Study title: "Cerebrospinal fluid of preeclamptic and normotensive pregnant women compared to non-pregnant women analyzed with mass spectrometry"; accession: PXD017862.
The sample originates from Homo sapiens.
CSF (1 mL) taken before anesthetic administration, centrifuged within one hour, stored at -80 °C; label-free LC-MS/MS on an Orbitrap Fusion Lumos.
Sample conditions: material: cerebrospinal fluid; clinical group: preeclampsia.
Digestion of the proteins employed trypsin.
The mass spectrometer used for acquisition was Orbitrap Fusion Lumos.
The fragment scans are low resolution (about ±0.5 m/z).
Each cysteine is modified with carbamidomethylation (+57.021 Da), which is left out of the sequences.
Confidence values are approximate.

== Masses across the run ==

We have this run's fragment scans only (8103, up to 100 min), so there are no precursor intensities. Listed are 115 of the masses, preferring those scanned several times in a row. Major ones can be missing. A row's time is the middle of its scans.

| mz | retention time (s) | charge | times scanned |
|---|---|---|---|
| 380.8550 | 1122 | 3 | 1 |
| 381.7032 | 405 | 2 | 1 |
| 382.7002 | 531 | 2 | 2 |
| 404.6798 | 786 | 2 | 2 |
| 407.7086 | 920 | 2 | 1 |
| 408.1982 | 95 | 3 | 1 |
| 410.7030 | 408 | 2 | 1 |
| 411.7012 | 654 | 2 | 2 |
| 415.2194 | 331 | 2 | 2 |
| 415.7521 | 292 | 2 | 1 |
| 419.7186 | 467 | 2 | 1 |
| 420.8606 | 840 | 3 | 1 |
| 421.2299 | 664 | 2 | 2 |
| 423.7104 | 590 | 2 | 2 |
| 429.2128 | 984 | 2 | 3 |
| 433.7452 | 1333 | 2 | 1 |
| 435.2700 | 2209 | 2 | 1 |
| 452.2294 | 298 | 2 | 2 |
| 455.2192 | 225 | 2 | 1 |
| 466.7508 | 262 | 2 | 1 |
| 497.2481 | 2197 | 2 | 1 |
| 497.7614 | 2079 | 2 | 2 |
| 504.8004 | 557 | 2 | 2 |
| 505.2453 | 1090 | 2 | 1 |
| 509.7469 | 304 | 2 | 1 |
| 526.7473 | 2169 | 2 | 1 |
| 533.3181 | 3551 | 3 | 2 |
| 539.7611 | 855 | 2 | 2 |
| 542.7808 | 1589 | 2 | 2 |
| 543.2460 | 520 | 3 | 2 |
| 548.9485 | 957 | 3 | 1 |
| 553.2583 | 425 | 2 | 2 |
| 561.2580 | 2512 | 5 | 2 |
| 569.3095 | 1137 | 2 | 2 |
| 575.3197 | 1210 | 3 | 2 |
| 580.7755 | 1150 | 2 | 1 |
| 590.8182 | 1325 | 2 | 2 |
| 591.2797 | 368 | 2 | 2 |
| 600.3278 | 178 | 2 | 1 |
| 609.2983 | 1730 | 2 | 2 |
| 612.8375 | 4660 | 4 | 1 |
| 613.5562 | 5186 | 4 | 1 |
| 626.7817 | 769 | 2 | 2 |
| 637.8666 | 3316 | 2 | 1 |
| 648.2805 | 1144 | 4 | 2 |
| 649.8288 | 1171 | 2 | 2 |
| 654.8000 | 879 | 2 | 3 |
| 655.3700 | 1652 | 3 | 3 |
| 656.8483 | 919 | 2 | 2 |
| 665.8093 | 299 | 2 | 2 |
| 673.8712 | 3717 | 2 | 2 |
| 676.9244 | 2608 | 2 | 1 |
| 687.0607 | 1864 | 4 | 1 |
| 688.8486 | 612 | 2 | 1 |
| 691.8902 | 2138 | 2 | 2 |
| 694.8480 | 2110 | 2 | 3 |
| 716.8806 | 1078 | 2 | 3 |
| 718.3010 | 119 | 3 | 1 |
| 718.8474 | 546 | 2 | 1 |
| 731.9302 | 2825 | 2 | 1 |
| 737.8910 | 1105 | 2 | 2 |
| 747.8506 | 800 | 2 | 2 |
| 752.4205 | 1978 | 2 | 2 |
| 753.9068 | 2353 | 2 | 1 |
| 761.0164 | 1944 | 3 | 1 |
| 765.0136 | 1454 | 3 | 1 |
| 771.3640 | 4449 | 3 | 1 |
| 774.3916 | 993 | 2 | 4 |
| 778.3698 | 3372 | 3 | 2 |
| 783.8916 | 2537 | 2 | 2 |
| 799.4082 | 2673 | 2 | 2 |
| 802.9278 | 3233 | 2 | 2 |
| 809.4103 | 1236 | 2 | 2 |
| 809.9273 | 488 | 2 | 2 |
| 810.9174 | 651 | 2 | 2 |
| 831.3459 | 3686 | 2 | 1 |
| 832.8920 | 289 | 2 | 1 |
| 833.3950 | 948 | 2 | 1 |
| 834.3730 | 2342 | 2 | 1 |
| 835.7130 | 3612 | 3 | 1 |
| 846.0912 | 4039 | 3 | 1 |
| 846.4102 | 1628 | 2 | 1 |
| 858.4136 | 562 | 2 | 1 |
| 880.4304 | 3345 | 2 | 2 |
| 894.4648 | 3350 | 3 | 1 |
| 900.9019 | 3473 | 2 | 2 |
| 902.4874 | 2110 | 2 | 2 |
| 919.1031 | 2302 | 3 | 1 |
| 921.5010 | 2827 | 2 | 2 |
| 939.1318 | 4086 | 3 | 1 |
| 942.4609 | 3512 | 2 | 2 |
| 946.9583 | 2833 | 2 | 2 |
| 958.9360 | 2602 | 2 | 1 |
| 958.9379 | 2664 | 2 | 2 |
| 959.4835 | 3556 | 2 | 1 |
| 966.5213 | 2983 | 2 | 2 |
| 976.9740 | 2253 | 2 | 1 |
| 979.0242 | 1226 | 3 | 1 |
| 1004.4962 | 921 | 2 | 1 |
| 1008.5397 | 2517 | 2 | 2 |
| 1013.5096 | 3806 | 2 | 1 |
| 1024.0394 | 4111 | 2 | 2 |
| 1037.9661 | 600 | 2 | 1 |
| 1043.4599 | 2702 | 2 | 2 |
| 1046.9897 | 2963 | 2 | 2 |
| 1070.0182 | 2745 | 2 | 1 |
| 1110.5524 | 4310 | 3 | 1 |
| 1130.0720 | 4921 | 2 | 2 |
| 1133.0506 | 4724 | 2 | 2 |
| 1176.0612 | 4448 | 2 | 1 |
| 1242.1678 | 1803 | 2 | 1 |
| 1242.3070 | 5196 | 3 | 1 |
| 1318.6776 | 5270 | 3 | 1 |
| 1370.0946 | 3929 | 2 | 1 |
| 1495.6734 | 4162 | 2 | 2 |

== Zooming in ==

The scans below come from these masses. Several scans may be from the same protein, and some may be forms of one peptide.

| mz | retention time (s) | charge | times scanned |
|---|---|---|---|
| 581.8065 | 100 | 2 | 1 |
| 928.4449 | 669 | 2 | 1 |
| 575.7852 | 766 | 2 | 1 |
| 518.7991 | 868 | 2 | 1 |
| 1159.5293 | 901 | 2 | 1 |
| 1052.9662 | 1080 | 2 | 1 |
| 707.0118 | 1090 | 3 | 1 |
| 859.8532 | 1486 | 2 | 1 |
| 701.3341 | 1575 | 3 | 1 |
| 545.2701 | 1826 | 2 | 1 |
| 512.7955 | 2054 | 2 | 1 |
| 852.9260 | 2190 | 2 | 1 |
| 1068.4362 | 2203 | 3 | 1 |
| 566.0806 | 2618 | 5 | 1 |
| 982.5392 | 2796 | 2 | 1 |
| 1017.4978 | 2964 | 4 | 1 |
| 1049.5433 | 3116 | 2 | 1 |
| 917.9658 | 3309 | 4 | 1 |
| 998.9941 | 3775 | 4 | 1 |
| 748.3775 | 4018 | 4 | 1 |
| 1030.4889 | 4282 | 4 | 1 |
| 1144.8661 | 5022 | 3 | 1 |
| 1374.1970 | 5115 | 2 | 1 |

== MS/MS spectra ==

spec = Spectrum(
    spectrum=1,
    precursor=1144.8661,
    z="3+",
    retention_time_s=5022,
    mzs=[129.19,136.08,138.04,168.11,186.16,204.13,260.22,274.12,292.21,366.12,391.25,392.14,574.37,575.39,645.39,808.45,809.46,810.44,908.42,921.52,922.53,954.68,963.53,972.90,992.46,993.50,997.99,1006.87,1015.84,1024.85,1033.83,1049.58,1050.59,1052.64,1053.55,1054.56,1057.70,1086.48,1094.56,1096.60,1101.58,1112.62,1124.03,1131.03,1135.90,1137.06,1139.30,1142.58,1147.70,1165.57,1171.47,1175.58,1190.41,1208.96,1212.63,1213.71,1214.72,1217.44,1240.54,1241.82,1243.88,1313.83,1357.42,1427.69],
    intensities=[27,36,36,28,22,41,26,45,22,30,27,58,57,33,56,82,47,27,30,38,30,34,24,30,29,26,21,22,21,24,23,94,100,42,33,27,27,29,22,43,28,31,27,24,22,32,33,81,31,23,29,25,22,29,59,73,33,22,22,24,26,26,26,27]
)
Hits:
1. LYDVTFENAGMYQCIAENTYGAIYANAELK (prob. 0.90)
From: Contactin-1 (CNTN1, Q12860)
What each peak is:
1049.58 y10
808.45 y7
1212.63 y11
392.14 b3
574.37 y5
645.39 y6
809.46 y7 13C
1096.60 y19++
921.52 y8
136.08 immonium Y
992.46 y9
1427.69 y13
129.19 y1-H2O
1313.83 y12
260.22 y2
1190.41 y21++

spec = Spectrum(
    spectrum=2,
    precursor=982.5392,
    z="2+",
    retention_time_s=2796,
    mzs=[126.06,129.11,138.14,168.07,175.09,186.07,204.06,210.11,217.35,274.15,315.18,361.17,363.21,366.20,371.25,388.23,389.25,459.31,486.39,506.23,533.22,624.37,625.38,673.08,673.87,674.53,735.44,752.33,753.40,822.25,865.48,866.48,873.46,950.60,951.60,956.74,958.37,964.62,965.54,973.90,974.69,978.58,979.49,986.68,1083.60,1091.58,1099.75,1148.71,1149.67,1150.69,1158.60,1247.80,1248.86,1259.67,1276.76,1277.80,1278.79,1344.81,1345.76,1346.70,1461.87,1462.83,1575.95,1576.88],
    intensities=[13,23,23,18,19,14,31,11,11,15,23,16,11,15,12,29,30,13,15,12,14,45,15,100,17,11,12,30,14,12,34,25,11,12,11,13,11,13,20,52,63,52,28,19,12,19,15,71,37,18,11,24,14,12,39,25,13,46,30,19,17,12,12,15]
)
Hits:
1. KLFNGQQGIIIQNFSTR (prob. 0.99)
From: Neuronal growth regulator 1 (NEGR1, Q7Z3B1)
What each peak is:
1148.71 y10
978.58 y8
973.90 precursor-H2O++
624.37 y5
1276.76 y11
1149.67 y10 13C
865.48 y7
752.33 y6
389.25 b3
979.49 y8 13C
1277.80 y11 13C
986.68 b9
1091.58 y9
175.09 y1
1461.87 y13
361.17 a3
486.39 b4-NH3
625.38 y5 13C
1099.75 b10
753.40 y6 13C
735.44 y6-NH3
1462.83 y13 13C
371.25 b3-H2O
1575.95 y14
363.21 y3
873.46 b8

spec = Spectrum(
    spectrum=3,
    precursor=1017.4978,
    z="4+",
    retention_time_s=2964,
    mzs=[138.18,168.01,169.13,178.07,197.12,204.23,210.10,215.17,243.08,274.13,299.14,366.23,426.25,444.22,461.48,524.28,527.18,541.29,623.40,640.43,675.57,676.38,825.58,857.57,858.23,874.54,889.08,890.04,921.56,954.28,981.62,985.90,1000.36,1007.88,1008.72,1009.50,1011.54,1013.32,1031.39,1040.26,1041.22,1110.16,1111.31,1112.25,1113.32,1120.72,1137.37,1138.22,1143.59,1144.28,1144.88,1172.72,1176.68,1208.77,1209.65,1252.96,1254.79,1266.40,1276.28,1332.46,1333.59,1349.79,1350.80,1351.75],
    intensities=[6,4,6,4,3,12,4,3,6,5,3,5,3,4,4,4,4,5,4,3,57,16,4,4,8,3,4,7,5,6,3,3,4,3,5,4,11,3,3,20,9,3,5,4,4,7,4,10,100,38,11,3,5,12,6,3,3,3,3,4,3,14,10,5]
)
Hits:
1. IESNPVPGGTYSALCIKDEEKPCGDPPSFPHTILQGR (prob. 0.90)
From: Sushi domain-containing protein 5 (SUSD5, O60279)
What each peak is:
1143.59 y31+++
675.57 y12++
1349.79 y12
1208.77 y33+++
1144.88 b21++
1350.80 y12 13C
890.04 y16++
243.08 b2
541.29 b5
921.56 y8
623.40 b6-NH3
524.28 b5-NH3
444.22 b4
461.48 y8++
640.43 b6

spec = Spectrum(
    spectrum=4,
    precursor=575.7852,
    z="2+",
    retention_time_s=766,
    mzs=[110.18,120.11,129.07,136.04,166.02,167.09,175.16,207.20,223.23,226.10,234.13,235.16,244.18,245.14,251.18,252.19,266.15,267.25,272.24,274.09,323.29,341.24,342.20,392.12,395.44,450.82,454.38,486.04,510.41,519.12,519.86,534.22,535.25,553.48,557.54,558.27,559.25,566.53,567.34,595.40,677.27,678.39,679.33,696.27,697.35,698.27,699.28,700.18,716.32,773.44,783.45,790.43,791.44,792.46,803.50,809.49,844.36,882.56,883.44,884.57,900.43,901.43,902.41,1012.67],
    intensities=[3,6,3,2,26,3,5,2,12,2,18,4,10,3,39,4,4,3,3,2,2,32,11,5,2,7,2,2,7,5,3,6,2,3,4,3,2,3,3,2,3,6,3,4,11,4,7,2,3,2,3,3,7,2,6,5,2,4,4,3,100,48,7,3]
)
Hits:
1. IHPSYTNYR (prob. 0.99)
From: Pregnancy-specific beta-1-glycoprotein 2 (PSG2, P11465)
What each peak is:
900.43 y7
901.43 y7 13C
251.18 b2
341.24 b6-H2O++
234.13 b2-NH3
223.23 a2
450.82 y7++
803.50 y6
175.16 y1
883.44 y7-NH3
110.18 immonium H
716.32 y5
136.04 immonium Y

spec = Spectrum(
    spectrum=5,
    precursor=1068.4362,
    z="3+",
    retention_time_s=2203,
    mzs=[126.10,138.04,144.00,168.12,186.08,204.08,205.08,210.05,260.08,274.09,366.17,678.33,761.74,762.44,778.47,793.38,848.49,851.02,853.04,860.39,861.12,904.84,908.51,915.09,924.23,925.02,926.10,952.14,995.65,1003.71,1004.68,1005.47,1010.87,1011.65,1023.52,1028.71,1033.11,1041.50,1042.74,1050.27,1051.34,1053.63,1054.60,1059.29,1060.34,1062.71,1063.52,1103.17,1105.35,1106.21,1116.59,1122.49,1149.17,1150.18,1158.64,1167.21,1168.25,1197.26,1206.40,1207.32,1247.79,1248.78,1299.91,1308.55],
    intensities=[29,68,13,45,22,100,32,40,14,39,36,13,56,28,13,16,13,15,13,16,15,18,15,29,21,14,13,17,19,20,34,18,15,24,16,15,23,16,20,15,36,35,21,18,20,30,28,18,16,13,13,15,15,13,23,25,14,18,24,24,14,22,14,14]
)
Hits:
1. GDCCTNYQVVCKGESHWVDDDCEEIK (prob. 0.99)
From: Autotaxin (ENPP2, Q13822)
What each peak is:
1053.63 y17++
1062.71 precursor-H2O+++
1167.21 y19++
1206.40 b20++
1248.78 y20++
924.23 y15++
1103.17 y18++
793.38 y6
1023.52 y8
1105.35 y9-NH3
1041.50 b17++
851.02 y14-H2O++
908.51 y7
1122.49 y9
260.08 y2
1308.55 y10
1106.21 y9-NH3 13C
678.33 y5
778.47 y19+++

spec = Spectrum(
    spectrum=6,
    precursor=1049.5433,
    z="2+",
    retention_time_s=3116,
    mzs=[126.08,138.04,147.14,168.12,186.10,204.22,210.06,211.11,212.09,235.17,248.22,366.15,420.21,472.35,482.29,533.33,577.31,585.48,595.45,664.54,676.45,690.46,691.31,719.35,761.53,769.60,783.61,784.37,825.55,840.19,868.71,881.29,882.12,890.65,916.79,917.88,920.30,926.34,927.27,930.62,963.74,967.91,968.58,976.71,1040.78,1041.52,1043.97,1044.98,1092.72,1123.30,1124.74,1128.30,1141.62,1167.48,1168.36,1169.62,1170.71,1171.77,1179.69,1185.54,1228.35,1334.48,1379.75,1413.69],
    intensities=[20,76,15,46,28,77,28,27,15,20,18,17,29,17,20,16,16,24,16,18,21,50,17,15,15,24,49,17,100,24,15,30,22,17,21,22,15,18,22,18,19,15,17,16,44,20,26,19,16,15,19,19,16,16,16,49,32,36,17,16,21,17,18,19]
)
Hits:
1. FNHRWWGGQPLWITATK (prob. 0.99)
From: Autotaxin (ENPP2, Q13822)
What each peak is:
690.46 b11++
783.61 b12++
1169.62 b9
1040.78 precursor-H2O++
1171.77 y11
1170.71 b9 13C
420.21 y4
585.48 b9++
927.27 b6
1041.52 b8
1379.75 b11
248.22 y2
890.65 b14++
533.33 y5
719.35 y6
147.14 y1

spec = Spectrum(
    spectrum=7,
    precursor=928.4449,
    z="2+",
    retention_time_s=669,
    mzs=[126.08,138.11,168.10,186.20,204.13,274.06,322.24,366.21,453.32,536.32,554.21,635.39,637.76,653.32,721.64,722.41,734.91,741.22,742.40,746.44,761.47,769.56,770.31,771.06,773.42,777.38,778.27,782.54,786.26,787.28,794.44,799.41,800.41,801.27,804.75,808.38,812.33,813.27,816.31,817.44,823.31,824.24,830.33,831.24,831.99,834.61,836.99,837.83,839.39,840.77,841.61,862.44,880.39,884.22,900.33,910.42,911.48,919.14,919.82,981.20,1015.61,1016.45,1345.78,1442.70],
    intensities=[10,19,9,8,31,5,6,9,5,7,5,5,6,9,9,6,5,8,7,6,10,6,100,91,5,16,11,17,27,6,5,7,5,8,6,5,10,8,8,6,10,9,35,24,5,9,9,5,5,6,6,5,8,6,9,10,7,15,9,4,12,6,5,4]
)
Hits:
1. TSGAPPESNPGDVKGEGTR (prob. 0.90)
From: Neurofascin (NFASC, O94856)
What each peak is:
770.31 y15++
1015.61 y10
910.42 a10
761.47 y15-H2O++
823.31 b9-H2O
900.33 y9-H2O
834.61 y17++
1016.45 y10 13C
746.44 y7
1345.78 y13
1442.70 y14

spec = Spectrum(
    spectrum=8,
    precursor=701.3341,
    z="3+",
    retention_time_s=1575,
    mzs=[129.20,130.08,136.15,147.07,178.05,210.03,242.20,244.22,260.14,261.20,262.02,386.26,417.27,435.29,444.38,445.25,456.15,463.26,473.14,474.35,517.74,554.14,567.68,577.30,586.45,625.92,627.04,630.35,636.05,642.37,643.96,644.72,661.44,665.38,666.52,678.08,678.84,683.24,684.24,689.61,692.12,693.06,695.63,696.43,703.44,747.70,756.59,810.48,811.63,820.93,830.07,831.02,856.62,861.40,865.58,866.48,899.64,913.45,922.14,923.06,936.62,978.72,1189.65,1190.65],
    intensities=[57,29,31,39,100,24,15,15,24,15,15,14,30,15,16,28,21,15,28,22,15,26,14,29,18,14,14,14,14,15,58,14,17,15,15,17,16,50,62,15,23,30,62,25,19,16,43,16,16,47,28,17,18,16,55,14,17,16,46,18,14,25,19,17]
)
Hits:
1. (-17.03)-QTYSKFDTNSHNHDALLK (prob. 0.99)
From: Chorionic somatomammotropin hormone 1 (CSH1, P0DML2) (or a close relative)
What each peak is:
695.63 precursor-H2O+++
129.20 y1-H2O
865.58 b15++
683.24 y12++
922.14 b16++
756.59 y13++
147.07 y1
136.15 immonium Y
417.27 y11+++
830.07 b14++
978.72 b17++
260.14 y2
444.38 y4
810.48 y7
517.74 y9++
463.26 b4
242.20 y2-H2O

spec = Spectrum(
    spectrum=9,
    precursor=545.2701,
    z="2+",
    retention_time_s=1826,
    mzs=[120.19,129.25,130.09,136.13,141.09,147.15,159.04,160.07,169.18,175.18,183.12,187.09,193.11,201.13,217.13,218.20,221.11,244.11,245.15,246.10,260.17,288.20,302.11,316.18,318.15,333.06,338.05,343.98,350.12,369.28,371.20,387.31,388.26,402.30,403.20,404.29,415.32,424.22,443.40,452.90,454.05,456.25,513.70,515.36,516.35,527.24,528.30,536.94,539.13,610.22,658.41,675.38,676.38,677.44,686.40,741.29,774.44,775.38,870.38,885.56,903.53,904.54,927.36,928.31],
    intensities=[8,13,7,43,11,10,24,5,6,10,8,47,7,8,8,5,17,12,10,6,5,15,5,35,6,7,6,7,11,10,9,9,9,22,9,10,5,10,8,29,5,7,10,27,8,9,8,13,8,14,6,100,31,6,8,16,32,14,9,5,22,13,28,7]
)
Hits:
1. WEVDQKER (prob. 0.55)
2. DADTPMTLPK as its M+1 isotope (prob. 0.15)
From: Golgin subfamily A member 3 (GOLGA3, Q08378), if the peptide is right
What each peak is (top candidate):
675.38 y5
316.18 b2
774.44 y6
676.38 y5 13C
903.53 y7
288.20 a2
775.38 y6 13C
904.54 y7 13C
175.18 y1
387.31 a3
885.56 y7-H2O

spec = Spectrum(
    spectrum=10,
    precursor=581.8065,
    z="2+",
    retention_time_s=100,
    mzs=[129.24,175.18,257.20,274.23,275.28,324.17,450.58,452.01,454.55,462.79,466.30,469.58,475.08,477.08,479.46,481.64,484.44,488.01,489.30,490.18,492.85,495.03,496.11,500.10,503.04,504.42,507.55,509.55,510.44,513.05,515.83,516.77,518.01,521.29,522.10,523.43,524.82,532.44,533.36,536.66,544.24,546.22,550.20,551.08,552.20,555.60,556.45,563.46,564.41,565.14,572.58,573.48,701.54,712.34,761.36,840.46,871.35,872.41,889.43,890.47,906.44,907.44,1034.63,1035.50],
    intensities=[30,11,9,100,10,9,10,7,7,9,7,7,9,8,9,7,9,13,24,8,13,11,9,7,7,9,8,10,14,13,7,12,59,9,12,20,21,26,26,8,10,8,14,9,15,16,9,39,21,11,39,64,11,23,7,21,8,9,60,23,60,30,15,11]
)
Hits:
1. KKGTETEDVR (prob. 0.99)
From: Tumor necrosis factor receptor superfamily member 21 (TNFRSF21, O75509)
What each peak is:
274.23 y2
906.44 y8
889.43 b8
518.01 y9++
572.58 precursor-H2O++
907.44 y8 13C
890.47 b8 13C
1034.63 y9
175.18 y1
1035.50 y9 13C
544.24 b5
257.20 b2
872.41 b8-NH3
871.35 b8-H2O

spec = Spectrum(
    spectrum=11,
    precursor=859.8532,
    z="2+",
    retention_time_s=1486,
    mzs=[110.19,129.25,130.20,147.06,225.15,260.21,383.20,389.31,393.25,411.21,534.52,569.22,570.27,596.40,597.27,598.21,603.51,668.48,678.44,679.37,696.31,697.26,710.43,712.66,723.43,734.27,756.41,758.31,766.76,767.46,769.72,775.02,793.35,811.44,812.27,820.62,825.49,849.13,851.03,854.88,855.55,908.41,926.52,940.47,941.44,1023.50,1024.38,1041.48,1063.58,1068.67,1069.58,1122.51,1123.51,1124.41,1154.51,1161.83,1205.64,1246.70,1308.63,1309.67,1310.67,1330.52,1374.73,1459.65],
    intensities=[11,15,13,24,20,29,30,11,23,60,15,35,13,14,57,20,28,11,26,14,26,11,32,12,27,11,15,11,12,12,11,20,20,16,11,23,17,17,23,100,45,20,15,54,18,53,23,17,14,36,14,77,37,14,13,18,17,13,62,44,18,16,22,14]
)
Relative to scan 5, this peptide measures about 1484.59 Da lighter. Recurring here: that scan's y2, y5, y6, y7, y8, y9 and y10.
Hits:
1. GESHWVDDDCEEIK (prob. 0.99)
From: Autotaxin (ENPP2, Q13822)
What each peak is:
1122.51 y9
1308.63 y10
411.21 b4
597.27 b5
1023.50 y8
1309.67 y10 13C
1123.51 y9 13C
569.22 a5
383.20 a4
260.21 y2
723.43 y11++
696.31 b6
678.44 y5
147.06 y1
1024.38 y8 13C
851.03 precursor-H2O++
393.25 b4-H2O
793.35 y6
598.21 b5 13C
908.41 y7
1041.48 b9
1330.52 b11
811.44 b7
926.52 b8
679.37 y5 13C
1459.65 b12
766.76 y12++
389.31 y3
697.26 b6 13C
110.19 immonium H

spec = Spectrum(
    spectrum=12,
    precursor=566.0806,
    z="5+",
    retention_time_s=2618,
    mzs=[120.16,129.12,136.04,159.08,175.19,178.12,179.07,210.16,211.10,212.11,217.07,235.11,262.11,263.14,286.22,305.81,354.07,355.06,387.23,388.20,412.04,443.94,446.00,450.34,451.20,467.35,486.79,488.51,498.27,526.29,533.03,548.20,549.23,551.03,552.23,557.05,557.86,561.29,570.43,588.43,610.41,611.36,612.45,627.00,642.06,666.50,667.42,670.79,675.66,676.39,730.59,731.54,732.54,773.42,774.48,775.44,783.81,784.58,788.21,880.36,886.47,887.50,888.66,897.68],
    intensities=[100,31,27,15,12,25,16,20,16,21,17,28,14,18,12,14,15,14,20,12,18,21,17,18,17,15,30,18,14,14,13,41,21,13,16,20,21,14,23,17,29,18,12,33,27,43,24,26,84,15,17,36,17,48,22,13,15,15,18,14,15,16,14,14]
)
Hits:
1. FDTNSHNHDALLKNYGLLYCFRK (prob. 0.99)
From: Chorionic somatomammotropin hormone 1 (CSH1, P0DML2) (or a close relative)
What each peak is:
120.16 immonium F
773.42 y5
548.20 b5-NH3
731.54 y11++
627.00 b11++
129.12 y1-H2O
610.41 y4
235.11 a2
136.04 immonium Y
570.43 b10++
774.48 y5 13C
443.94 y6++
263.14 b2
450.34 y3
788.21 y12++
886.47 y6
305.81 y4++
286.22 y2-NH3

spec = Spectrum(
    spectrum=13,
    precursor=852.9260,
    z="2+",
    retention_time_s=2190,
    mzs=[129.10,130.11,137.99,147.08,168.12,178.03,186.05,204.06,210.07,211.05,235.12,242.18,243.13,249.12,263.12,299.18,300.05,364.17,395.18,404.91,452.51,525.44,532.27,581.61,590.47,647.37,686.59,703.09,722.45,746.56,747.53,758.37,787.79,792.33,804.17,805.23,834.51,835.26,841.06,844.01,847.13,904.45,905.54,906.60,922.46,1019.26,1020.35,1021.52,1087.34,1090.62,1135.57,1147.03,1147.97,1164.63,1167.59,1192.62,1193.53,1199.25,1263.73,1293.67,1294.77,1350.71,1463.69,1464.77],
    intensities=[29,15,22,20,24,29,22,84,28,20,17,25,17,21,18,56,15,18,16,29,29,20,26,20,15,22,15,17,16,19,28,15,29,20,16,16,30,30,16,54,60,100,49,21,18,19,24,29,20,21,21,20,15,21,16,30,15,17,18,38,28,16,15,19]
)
Hits:
1. IQGLTGNVQFDHYGR (prob. 0.99)
From: Glutamate receptor 4 (GRIA4, P48058)
What each peak is:
904.45 y7-H2O
299.18 b3
844.01 precursor-H2O++
905.54 y7-H2O 13C
1293.67 y11
1192.62 y10
1021.52 y8
1294.77 y11 13C
532.27 y4
242.18 b2
647.37 y5
1135.57 y9
922.46 y7
395.18 y3 or b4-NH3
1463.69 y13
1193.53 y10 13C

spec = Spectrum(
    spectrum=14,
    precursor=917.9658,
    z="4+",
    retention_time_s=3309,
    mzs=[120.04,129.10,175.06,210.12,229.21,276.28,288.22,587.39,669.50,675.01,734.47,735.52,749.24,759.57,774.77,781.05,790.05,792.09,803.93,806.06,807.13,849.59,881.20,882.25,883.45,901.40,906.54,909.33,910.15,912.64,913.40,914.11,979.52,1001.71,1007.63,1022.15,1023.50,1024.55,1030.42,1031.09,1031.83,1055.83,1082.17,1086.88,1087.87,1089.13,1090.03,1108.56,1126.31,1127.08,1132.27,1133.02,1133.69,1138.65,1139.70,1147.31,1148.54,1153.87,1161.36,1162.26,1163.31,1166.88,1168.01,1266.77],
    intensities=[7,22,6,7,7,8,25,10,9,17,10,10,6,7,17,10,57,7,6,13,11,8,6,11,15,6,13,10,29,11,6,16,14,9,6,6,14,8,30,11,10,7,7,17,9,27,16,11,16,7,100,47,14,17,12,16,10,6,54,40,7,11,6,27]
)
Hits:
1. FKETTRPFSNECLGTTRPVVPIDSSDFALDIR (prob. 0.99)
From: Peptidyl-glycine alpha-amidating monooxygenase (PAM, P19021)
What each peak is:
1132.27 y30+++
1161.36 b20++
1030.42 y19++
1089.13 y29+++
288.22 y2
675.01 y12++
1138.65 y10
774.77 b20+++
1086.88 y20++
1023.50 y9
979.52 a8 or b26+++
806.06 b13++
1139.70 y10 13C
1166.88 y21++
735.52 a6 or b19-H2O+++
587.39 y5
734.47 y6
669.50 b11++
1001.71 y18++
849.59 y7
276.28 b2
1024.55 y9 13C
749.24 b12++
1007.63 b8
175.06 y1

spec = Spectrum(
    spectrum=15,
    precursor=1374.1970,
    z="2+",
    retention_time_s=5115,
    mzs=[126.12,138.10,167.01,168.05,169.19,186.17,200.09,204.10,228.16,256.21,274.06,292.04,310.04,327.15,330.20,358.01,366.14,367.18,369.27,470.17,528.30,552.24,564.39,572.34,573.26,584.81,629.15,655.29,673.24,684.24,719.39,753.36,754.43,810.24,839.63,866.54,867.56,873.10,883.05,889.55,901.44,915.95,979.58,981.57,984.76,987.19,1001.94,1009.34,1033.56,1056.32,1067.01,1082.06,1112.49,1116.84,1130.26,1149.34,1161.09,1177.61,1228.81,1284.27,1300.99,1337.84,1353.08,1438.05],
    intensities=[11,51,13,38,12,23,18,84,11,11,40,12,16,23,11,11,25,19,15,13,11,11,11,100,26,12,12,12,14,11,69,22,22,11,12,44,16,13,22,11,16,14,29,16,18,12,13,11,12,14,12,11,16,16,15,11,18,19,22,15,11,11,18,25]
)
Hits:
1. QVVLEDSLDPVDTGNWLFFPGATVK (prob. 0.90)
From: Reelin (RELN, P78509)
What each peak is:
572.34 y6
719.39 y7
866.54 y8
979.58 y9
573.26 y6 13C
327.15 b3
754.43 b7-NH3
753.36 b7-H2O
1177.61 b11-H2O
200.09 a2
981.57 b9-H2O
867.56 y8 13C
330.20 y3-NH3
684.24 b6
552.24 b5-NH3
228.16 b2

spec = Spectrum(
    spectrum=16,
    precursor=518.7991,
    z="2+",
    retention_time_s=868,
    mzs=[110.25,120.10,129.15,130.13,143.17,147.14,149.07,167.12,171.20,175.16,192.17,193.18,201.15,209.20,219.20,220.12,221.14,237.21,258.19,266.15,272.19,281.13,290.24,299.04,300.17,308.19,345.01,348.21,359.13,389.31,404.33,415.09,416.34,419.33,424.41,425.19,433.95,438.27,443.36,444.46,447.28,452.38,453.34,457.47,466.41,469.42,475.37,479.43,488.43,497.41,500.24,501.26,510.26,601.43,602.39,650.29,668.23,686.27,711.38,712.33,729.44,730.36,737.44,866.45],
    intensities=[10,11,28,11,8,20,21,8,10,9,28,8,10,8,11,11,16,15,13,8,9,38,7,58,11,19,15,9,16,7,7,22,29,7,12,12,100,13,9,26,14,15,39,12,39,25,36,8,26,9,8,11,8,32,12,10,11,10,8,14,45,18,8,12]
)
Hits:
1. LGHQLAEIR (prob. 0.98)
From: Rotatin (RTTN, Q86VV8)
What each peak is:
433.95 y7++
729.44 y6
601.43 y5
488.43 y4
308.19 b3
730.36 y6 13C
866.45 y7
110.25 immonium H
171.20 b2
175.16 y1
143.17 a2
290.24 b3-H2O
419.33 b4-NH3

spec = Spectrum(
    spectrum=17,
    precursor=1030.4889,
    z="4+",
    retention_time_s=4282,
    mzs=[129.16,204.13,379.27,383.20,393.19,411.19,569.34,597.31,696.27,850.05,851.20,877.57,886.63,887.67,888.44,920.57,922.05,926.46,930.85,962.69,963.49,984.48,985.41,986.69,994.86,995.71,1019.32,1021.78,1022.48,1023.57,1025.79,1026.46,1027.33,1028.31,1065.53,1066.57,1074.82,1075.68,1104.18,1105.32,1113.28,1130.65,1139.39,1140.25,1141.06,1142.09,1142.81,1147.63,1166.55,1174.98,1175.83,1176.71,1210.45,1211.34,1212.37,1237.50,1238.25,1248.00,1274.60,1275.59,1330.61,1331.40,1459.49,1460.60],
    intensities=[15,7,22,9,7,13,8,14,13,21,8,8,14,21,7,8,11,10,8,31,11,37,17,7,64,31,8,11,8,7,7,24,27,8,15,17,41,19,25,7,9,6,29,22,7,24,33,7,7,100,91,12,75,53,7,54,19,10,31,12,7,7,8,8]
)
Compared with scan 11, this peptide measures about 2400.23 Da heavier. Shared peaks include scan 11's b4, b5, b6, b8 and b12.
Hits:
1. GESHWVDDDCEEIKAAECPAGFVRPPLIIFSVDGFR (prob. 0.99)
From: Autotaxin (ENPP2, Q13822)
What each peak is:
1174.98 y21++ or y31+++
1210.45 y22++
994.86 y18++
1074.82 y19++
1274.60 y23++
1139.39 y20++
379.27 y3
887.67 y24+++
850.05 y23+++
1066.57 b18++
1065.53 y28+++ or y19-H2O++
886.63 b15++
597.31 b5
696.27 b6
411.19 b4
922.05 b16++
926.46 b8
383.20 a4
920.57 b24+++
569.34 a5
930.85 y25+++
1460.60 b12 13C
1459.49 b12
1166.55 y10
393.19 b4-H2O

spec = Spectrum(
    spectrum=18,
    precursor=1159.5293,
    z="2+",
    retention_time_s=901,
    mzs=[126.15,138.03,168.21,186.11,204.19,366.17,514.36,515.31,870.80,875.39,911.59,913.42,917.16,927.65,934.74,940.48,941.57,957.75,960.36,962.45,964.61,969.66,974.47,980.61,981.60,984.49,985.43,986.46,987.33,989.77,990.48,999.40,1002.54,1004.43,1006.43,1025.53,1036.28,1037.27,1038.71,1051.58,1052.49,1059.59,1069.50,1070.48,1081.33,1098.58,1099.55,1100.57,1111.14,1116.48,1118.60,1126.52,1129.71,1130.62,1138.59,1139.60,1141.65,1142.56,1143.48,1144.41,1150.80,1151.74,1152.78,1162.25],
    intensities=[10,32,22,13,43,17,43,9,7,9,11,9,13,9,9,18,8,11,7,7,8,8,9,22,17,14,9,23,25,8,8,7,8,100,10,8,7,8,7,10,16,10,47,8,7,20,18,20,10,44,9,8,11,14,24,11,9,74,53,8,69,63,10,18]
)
Hits:
1. MAHGYGEESEEERGLEPGKGR (prob. 0.90)
From: Secretogranin-1 (CHGB, P05060)
What each peak is:
1150.80 precursor-H2O++
514.36 y5
1098.58 y10
875.39 b8
515.31 y5 13C
969.66 y9
989.77 y18++
962.45 b9

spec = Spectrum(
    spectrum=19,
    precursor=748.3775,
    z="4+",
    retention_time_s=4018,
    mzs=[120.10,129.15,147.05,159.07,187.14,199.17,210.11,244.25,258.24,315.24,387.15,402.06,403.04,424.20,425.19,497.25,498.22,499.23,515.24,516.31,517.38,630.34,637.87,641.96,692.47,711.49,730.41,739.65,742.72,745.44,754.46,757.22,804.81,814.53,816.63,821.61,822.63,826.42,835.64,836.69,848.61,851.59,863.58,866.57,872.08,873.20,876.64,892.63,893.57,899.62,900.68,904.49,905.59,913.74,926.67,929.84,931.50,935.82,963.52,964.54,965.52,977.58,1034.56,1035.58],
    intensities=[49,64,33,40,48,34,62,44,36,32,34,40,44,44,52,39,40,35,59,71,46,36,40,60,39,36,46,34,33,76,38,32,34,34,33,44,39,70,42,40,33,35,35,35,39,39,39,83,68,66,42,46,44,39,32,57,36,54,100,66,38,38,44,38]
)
Hits:
1. ADQTVLTEDEKKELENLAAM(+15.99)DLELQK (prob. 0.99)
From: Secretogranin-1 (CHGB, P05060)
What each peak is:
963.52 y8
892.63 y7
745.44 y6
964.54 y8 13C
129.15 y1-H2O
515.24 b5
187.14 b2
517.38 y4
1034.56 y9
159.07 a2
630.34 y5
147.05 y1
315.24 b3

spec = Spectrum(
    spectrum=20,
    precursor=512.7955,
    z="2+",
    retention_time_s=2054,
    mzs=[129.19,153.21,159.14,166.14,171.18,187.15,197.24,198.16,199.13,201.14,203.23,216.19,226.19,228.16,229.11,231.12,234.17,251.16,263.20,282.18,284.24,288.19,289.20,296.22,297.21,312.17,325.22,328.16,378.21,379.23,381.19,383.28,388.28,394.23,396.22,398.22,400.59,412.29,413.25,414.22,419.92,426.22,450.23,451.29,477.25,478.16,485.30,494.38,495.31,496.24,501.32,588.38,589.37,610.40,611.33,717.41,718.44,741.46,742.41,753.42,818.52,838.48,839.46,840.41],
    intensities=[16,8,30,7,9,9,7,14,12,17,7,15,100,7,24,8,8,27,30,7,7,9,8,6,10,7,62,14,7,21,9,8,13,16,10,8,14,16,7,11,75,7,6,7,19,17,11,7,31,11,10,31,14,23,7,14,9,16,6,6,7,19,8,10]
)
Hits: unidentified

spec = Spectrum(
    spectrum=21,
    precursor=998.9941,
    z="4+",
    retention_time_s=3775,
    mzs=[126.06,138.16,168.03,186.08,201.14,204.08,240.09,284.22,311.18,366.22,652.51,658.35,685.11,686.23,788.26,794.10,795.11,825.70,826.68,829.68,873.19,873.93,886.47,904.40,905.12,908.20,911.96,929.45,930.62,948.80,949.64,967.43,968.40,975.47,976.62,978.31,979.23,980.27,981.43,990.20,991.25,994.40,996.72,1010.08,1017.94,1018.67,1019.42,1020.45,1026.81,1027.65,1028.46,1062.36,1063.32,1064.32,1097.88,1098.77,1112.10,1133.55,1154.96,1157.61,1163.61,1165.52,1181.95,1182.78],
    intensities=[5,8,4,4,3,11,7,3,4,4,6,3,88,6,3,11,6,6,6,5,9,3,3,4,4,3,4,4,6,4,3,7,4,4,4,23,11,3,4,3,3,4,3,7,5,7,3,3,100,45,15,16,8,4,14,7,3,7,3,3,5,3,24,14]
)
Hits:
1. GPYSNPYSTPYSGPYPAAAPPLSAPNYPTISRPLICR (prob. 0.90)
From: Fibulin-5 (FBLN5, Q9UBX5)
What each peak is:
1026.81 y18++
685.11 y18+++
1181.95 y22++
978.31 y17++
1062.36 y19++
1097.88 y20++
794.10 y13++
873.19 y15++
967.43 b9
968.40 b9 13C
658.35 y5

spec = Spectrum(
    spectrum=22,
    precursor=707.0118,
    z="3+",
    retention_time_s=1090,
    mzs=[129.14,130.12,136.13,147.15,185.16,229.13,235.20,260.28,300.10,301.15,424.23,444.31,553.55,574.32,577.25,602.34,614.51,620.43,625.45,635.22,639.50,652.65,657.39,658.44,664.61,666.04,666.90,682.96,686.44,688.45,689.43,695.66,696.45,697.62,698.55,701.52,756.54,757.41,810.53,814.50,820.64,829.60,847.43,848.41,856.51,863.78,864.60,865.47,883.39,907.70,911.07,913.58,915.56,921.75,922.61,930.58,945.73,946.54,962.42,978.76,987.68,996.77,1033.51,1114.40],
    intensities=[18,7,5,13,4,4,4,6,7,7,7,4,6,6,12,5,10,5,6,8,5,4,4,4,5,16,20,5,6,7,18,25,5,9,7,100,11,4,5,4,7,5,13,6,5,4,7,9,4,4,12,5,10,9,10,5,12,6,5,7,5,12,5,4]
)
Compared with scan 8, this peptide measures about 17.03 Da heavier. The peaks in common include scan 8's y1, y2, y4, y7, y12++ and y13++.
Hits:
1. QTYSKFDTNSHNHDALLK (prob. 0.99)
From: Chorionic somatomammotropin hormone 1 (CSH1, P0DML2) (or a close relative)
What each peak is:
129.14 y1-H2O
147.15 y1
945.73 y16++
756.54 y13++
820.64 y14++
625.45 y11++
260.28 y2
136.13 immonium Y
810.53 y7
682.96 y12++
444.31 y4

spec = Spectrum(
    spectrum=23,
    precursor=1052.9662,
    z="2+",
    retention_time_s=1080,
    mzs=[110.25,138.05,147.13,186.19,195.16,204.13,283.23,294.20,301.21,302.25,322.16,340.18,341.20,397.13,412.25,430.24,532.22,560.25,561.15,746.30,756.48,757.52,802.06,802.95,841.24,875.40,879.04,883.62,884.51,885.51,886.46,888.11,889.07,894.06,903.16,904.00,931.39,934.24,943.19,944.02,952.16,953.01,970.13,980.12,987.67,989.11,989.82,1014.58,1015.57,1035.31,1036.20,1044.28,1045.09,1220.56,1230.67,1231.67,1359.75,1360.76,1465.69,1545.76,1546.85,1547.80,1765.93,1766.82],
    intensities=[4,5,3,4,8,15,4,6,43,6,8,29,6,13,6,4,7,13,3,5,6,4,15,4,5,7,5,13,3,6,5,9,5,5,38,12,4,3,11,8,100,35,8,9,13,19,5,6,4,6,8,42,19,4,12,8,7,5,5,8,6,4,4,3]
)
Relative to scan 18, this peptide measures about 213.13 Da lighter. The peaks in common include scan 18's b8. Moved by the same mass, divided by the ion's charge: scan 18's y5 to 301.21 (y3 here), y9 to 756.48 (y7 here), y10 to 885.51 (y8 here), y18++ to 883.62 (y16++ here).
Hits:
1. MAHGYGEESEEERGLEPGK (prob. 0.99)
From: Secretogranin-1 (CHGB, P05060)
What each peak is:
952.16 y17++
301.21 y3
1044.28 precursor-H2O++
903.16 b16++
340.18 b3
204.13 y2
397.13 b4
883.62 y16++
560.25 b5
987.67 y18++
1230.67 y11
980.12 b18++
322.16 b3-H2O
1545.76 y14
1231.67 y11 13C
532.22 a5
1359.75 y12
875.40 b8
1546.85 y14 13C
885.51 y8
756.48 y7
1014.58 y9
412.25 y4-H2O
1360.76 y12 13C
746.30 b7
1220.56 b11
430.24 y4
1765.93 y16
1015.57 y9 13C
283.23 y3-H2O
186.19 y2-H2O
561.15 b5 13C
1766.82 y16 13C
147.13 y1

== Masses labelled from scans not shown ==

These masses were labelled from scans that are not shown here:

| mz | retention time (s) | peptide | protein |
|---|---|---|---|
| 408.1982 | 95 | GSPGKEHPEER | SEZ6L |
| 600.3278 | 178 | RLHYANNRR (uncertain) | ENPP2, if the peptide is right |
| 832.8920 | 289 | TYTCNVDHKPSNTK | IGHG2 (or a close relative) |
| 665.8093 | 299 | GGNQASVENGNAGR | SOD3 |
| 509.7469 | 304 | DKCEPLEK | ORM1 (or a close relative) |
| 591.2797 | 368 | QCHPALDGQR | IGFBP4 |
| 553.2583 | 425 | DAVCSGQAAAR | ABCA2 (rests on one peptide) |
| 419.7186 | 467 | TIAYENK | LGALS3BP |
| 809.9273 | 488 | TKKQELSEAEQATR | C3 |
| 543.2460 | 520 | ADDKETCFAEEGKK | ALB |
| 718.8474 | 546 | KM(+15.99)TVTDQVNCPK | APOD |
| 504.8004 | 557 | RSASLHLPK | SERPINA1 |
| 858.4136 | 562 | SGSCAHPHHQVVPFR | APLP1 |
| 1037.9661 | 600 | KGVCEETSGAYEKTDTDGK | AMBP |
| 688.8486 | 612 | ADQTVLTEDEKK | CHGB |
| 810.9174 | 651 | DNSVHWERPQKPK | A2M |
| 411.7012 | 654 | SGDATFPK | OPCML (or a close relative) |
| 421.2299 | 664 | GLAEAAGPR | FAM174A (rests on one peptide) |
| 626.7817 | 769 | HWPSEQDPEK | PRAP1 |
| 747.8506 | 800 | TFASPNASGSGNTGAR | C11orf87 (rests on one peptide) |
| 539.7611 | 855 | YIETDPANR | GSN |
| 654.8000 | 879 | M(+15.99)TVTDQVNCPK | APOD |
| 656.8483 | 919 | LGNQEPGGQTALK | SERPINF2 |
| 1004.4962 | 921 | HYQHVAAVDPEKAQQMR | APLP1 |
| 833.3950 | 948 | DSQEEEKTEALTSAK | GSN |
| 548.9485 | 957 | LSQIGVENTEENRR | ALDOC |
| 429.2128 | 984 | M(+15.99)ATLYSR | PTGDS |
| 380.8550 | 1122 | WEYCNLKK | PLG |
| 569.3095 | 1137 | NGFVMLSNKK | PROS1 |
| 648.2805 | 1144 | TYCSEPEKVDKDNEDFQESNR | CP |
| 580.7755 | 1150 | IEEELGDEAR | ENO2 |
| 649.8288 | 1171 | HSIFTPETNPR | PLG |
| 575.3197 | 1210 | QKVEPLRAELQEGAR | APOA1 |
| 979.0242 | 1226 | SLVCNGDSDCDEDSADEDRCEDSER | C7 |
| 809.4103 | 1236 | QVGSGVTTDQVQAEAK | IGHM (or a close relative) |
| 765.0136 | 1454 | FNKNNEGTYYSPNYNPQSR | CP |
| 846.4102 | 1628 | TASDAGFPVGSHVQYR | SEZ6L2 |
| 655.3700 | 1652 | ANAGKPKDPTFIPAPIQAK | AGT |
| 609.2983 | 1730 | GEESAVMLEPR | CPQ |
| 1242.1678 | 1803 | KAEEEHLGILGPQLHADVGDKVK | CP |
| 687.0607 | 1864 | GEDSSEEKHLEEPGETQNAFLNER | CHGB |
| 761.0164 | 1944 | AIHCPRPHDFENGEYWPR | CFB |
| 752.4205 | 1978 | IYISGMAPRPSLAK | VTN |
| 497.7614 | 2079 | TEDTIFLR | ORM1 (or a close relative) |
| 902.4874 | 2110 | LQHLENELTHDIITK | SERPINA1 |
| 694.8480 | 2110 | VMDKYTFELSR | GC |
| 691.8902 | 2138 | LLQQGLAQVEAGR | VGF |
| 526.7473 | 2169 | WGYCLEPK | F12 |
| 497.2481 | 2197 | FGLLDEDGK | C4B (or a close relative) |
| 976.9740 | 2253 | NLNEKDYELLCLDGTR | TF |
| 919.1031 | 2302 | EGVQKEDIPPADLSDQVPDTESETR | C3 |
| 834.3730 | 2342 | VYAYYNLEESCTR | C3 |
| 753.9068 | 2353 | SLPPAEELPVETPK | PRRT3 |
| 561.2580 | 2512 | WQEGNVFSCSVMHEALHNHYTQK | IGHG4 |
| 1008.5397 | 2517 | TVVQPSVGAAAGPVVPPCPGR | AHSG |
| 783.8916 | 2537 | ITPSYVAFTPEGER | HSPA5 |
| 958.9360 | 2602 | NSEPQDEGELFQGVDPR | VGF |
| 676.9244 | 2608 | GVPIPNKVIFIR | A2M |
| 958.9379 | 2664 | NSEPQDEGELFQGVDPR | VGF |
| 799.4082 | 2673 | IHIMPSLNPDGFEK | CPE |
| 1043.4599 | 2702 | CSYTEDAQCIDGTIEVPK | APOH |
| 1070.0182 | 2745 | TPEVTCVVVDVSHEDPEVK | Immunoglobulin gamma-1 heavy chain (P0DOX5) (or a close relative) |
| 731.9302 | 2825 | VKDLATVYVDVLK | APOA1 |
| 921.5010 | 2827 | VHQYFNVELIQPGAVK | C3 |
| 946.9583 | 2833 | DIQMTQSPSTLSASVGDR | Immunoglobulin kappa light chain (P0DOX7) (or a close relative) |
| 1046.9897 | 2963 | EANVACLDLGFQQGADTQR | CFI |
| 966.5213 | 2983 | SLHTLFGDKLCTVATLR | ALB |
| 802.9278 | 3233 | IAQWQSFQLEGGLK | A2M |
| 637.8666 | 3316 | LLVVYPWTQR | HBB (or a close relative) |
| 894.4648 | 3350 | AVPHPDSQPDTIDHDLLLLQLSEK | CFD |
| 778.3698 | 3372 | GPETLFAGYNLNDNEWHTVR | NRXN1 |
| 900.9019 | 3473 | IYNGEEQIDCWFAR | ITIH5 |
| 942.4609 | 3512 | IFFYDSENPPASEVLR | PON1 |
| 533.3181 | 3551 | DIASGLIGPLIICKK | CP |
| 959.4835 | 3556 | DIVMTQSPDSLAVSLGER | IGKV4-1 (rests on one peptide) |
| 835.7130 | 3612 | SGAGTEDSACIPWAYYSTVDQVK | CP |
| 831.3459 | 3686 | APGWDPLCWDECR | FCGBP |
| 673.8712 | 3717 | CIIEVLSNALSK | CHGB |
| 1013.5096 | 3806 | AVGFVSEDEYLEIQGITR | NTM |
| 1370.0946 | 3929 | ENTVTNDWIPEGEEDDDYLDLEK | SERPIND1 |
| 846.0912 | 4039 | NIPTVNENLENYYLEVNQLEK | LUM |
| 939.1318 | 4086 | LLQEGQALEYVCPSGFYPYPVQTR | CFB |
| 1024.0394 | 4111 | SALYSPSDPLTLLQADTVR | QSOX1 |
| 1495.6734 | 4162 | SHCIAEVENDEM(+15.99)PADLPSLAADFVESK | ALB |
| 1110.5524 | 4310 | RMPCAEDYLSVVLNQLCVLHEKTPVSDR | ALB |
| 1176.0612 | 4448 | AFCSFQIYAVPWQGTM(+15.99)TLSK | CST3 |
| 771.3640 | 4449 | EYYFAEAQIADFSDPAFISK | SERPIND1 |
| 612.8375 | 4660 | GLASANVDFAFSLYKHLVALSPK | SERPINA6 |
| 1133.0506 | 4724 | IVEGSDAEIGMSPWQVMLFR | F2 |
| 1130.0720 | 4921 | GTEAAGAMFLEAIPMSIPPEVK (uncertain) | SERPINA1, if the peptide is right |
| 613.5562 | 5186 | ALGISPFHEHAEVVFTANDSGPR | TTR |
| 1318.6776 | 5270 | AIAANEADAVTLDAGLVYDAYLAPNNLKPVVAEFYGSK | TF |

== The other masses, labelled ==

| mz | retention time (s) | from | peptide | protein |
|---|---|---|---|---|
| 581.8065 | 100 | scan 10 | KKGTETEDVR | TNFRSF21 |
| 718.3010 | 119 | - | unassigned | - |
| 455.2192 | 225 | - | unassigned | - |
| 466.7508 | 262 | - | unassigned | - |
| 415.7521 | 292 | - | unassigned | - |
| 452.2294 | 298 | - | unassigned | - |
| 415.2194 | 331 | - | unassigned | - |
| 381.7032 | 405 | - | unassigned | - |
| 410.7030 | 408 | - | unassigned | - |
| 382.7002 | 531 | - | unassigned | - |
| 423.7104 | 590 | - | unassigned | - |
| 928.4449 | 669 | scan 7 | TSGAPPESNPGDVKGEGTR | NFASC |
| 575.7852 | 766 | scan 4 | IHPSYTNYR | PSG2 |
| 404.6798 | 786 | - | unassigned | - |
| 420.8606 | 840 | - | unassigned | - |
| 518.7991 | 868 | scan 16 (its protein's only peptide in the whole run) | LGHQLAEIR | RTTN (rests on one peptide) |
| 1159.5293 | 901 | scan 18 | MAHGYGEESEEERGLEPGKGR | CHGB |
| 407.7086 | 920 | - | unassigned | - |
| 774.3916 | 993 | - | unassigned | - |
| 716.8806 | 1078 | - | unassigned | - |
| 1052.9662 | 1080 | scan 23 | MAHGYGEESEEERGLEPGK | CHGB |
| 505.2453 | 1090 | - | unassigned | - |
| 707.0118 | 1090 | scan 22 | QTYSKFDTNSHNHDALLK | CSH1 (or a close relative) |
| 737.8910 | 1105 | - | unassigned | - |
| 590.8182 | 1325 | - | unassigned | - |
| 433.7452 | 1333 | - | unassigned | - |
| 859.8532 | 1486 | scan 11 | GESHWVDDDCEEIK | ENPP2 |
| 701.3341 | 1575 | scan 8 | (-17.03)-QTYSKFDTNSHNHDALLK | CSH1 (or a close relative) |
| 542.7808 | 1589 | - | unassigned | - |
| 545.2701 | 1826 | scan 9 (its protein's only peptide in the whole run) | WEVDQKER (uncertain) | GOLGA3, if the peptide is right (rests on one peptide) |
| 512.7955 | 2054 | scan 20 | unassigned | - |
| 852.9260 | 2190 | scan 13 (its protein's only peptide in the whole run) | IQGLTGNVQFDHYGR | GRIA4 (rests on one peptide) |
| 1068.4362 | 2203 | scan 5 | GDCCTNYQVVCKGESHWVDDDCEEIK | ENPP2 |
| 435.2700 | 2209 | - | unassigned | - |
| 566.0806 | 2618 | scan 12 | FDTNSHNHDALLKNYGLLYCFRK | CSH1 (or a close relative) |
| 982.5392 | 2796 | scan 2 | KLFNGQQGIIIQNFSTR | NEGR1 |
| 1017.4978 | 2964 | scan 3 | IESNPVPGGTYSALCIKDEEKPCGDPPSFPHTILQGR | SUSD5 |
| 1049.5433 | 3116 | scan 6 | FNHRWWGGQPLWITATK | ENPP2 |
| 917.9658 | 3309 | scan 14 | FKETTRPFSNECLGTTRPVVPIDSSDFALDIR | PAM |
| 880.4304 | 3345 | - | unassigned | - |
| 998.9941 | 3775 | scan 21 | GPYSNPYSTPYSGPYPAAAPPLSAPNYPTISRPLICR | FBLN5 |
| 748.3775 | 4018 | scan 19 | ADQTVLTEDEKKELENLAAM(+15.99)DLELQK | CHGB |
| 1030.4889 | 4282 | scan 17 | GESHWVDDDCEEIKAAECPAGFVRPPLIIFSVDGFR | ENPP2 |
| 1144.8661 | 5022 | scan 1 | LYDVTFENAGMYQCIAENTYGAIYANAELK | CNTN1 |
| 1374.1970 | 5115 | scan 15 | QVVLEDSLDPVDTGNWLFFPGATVK | RELN |
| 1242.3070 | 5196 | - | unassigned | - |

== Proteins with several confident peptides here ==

- Scans 5, 6, 11 and 17: 4 peptides of Autotaxin (ENPP2, Q13822). These scans cover residues 128-175 and 250-266 of its 863 residues.
- Scans 8, 12 and 22: 2 peptides of Chorionic somatomammotropin hormone 1 (CSH1, P0DML2). These scans cover residues 167-194 of its 217 residues. Each could also come from a close relative.
- Scans 18, 19 and 23: 3 peptides of Secretogranin-1 (CHGB, P05060). These scans cover residues 397-417 and 643-668 of its 677 residues.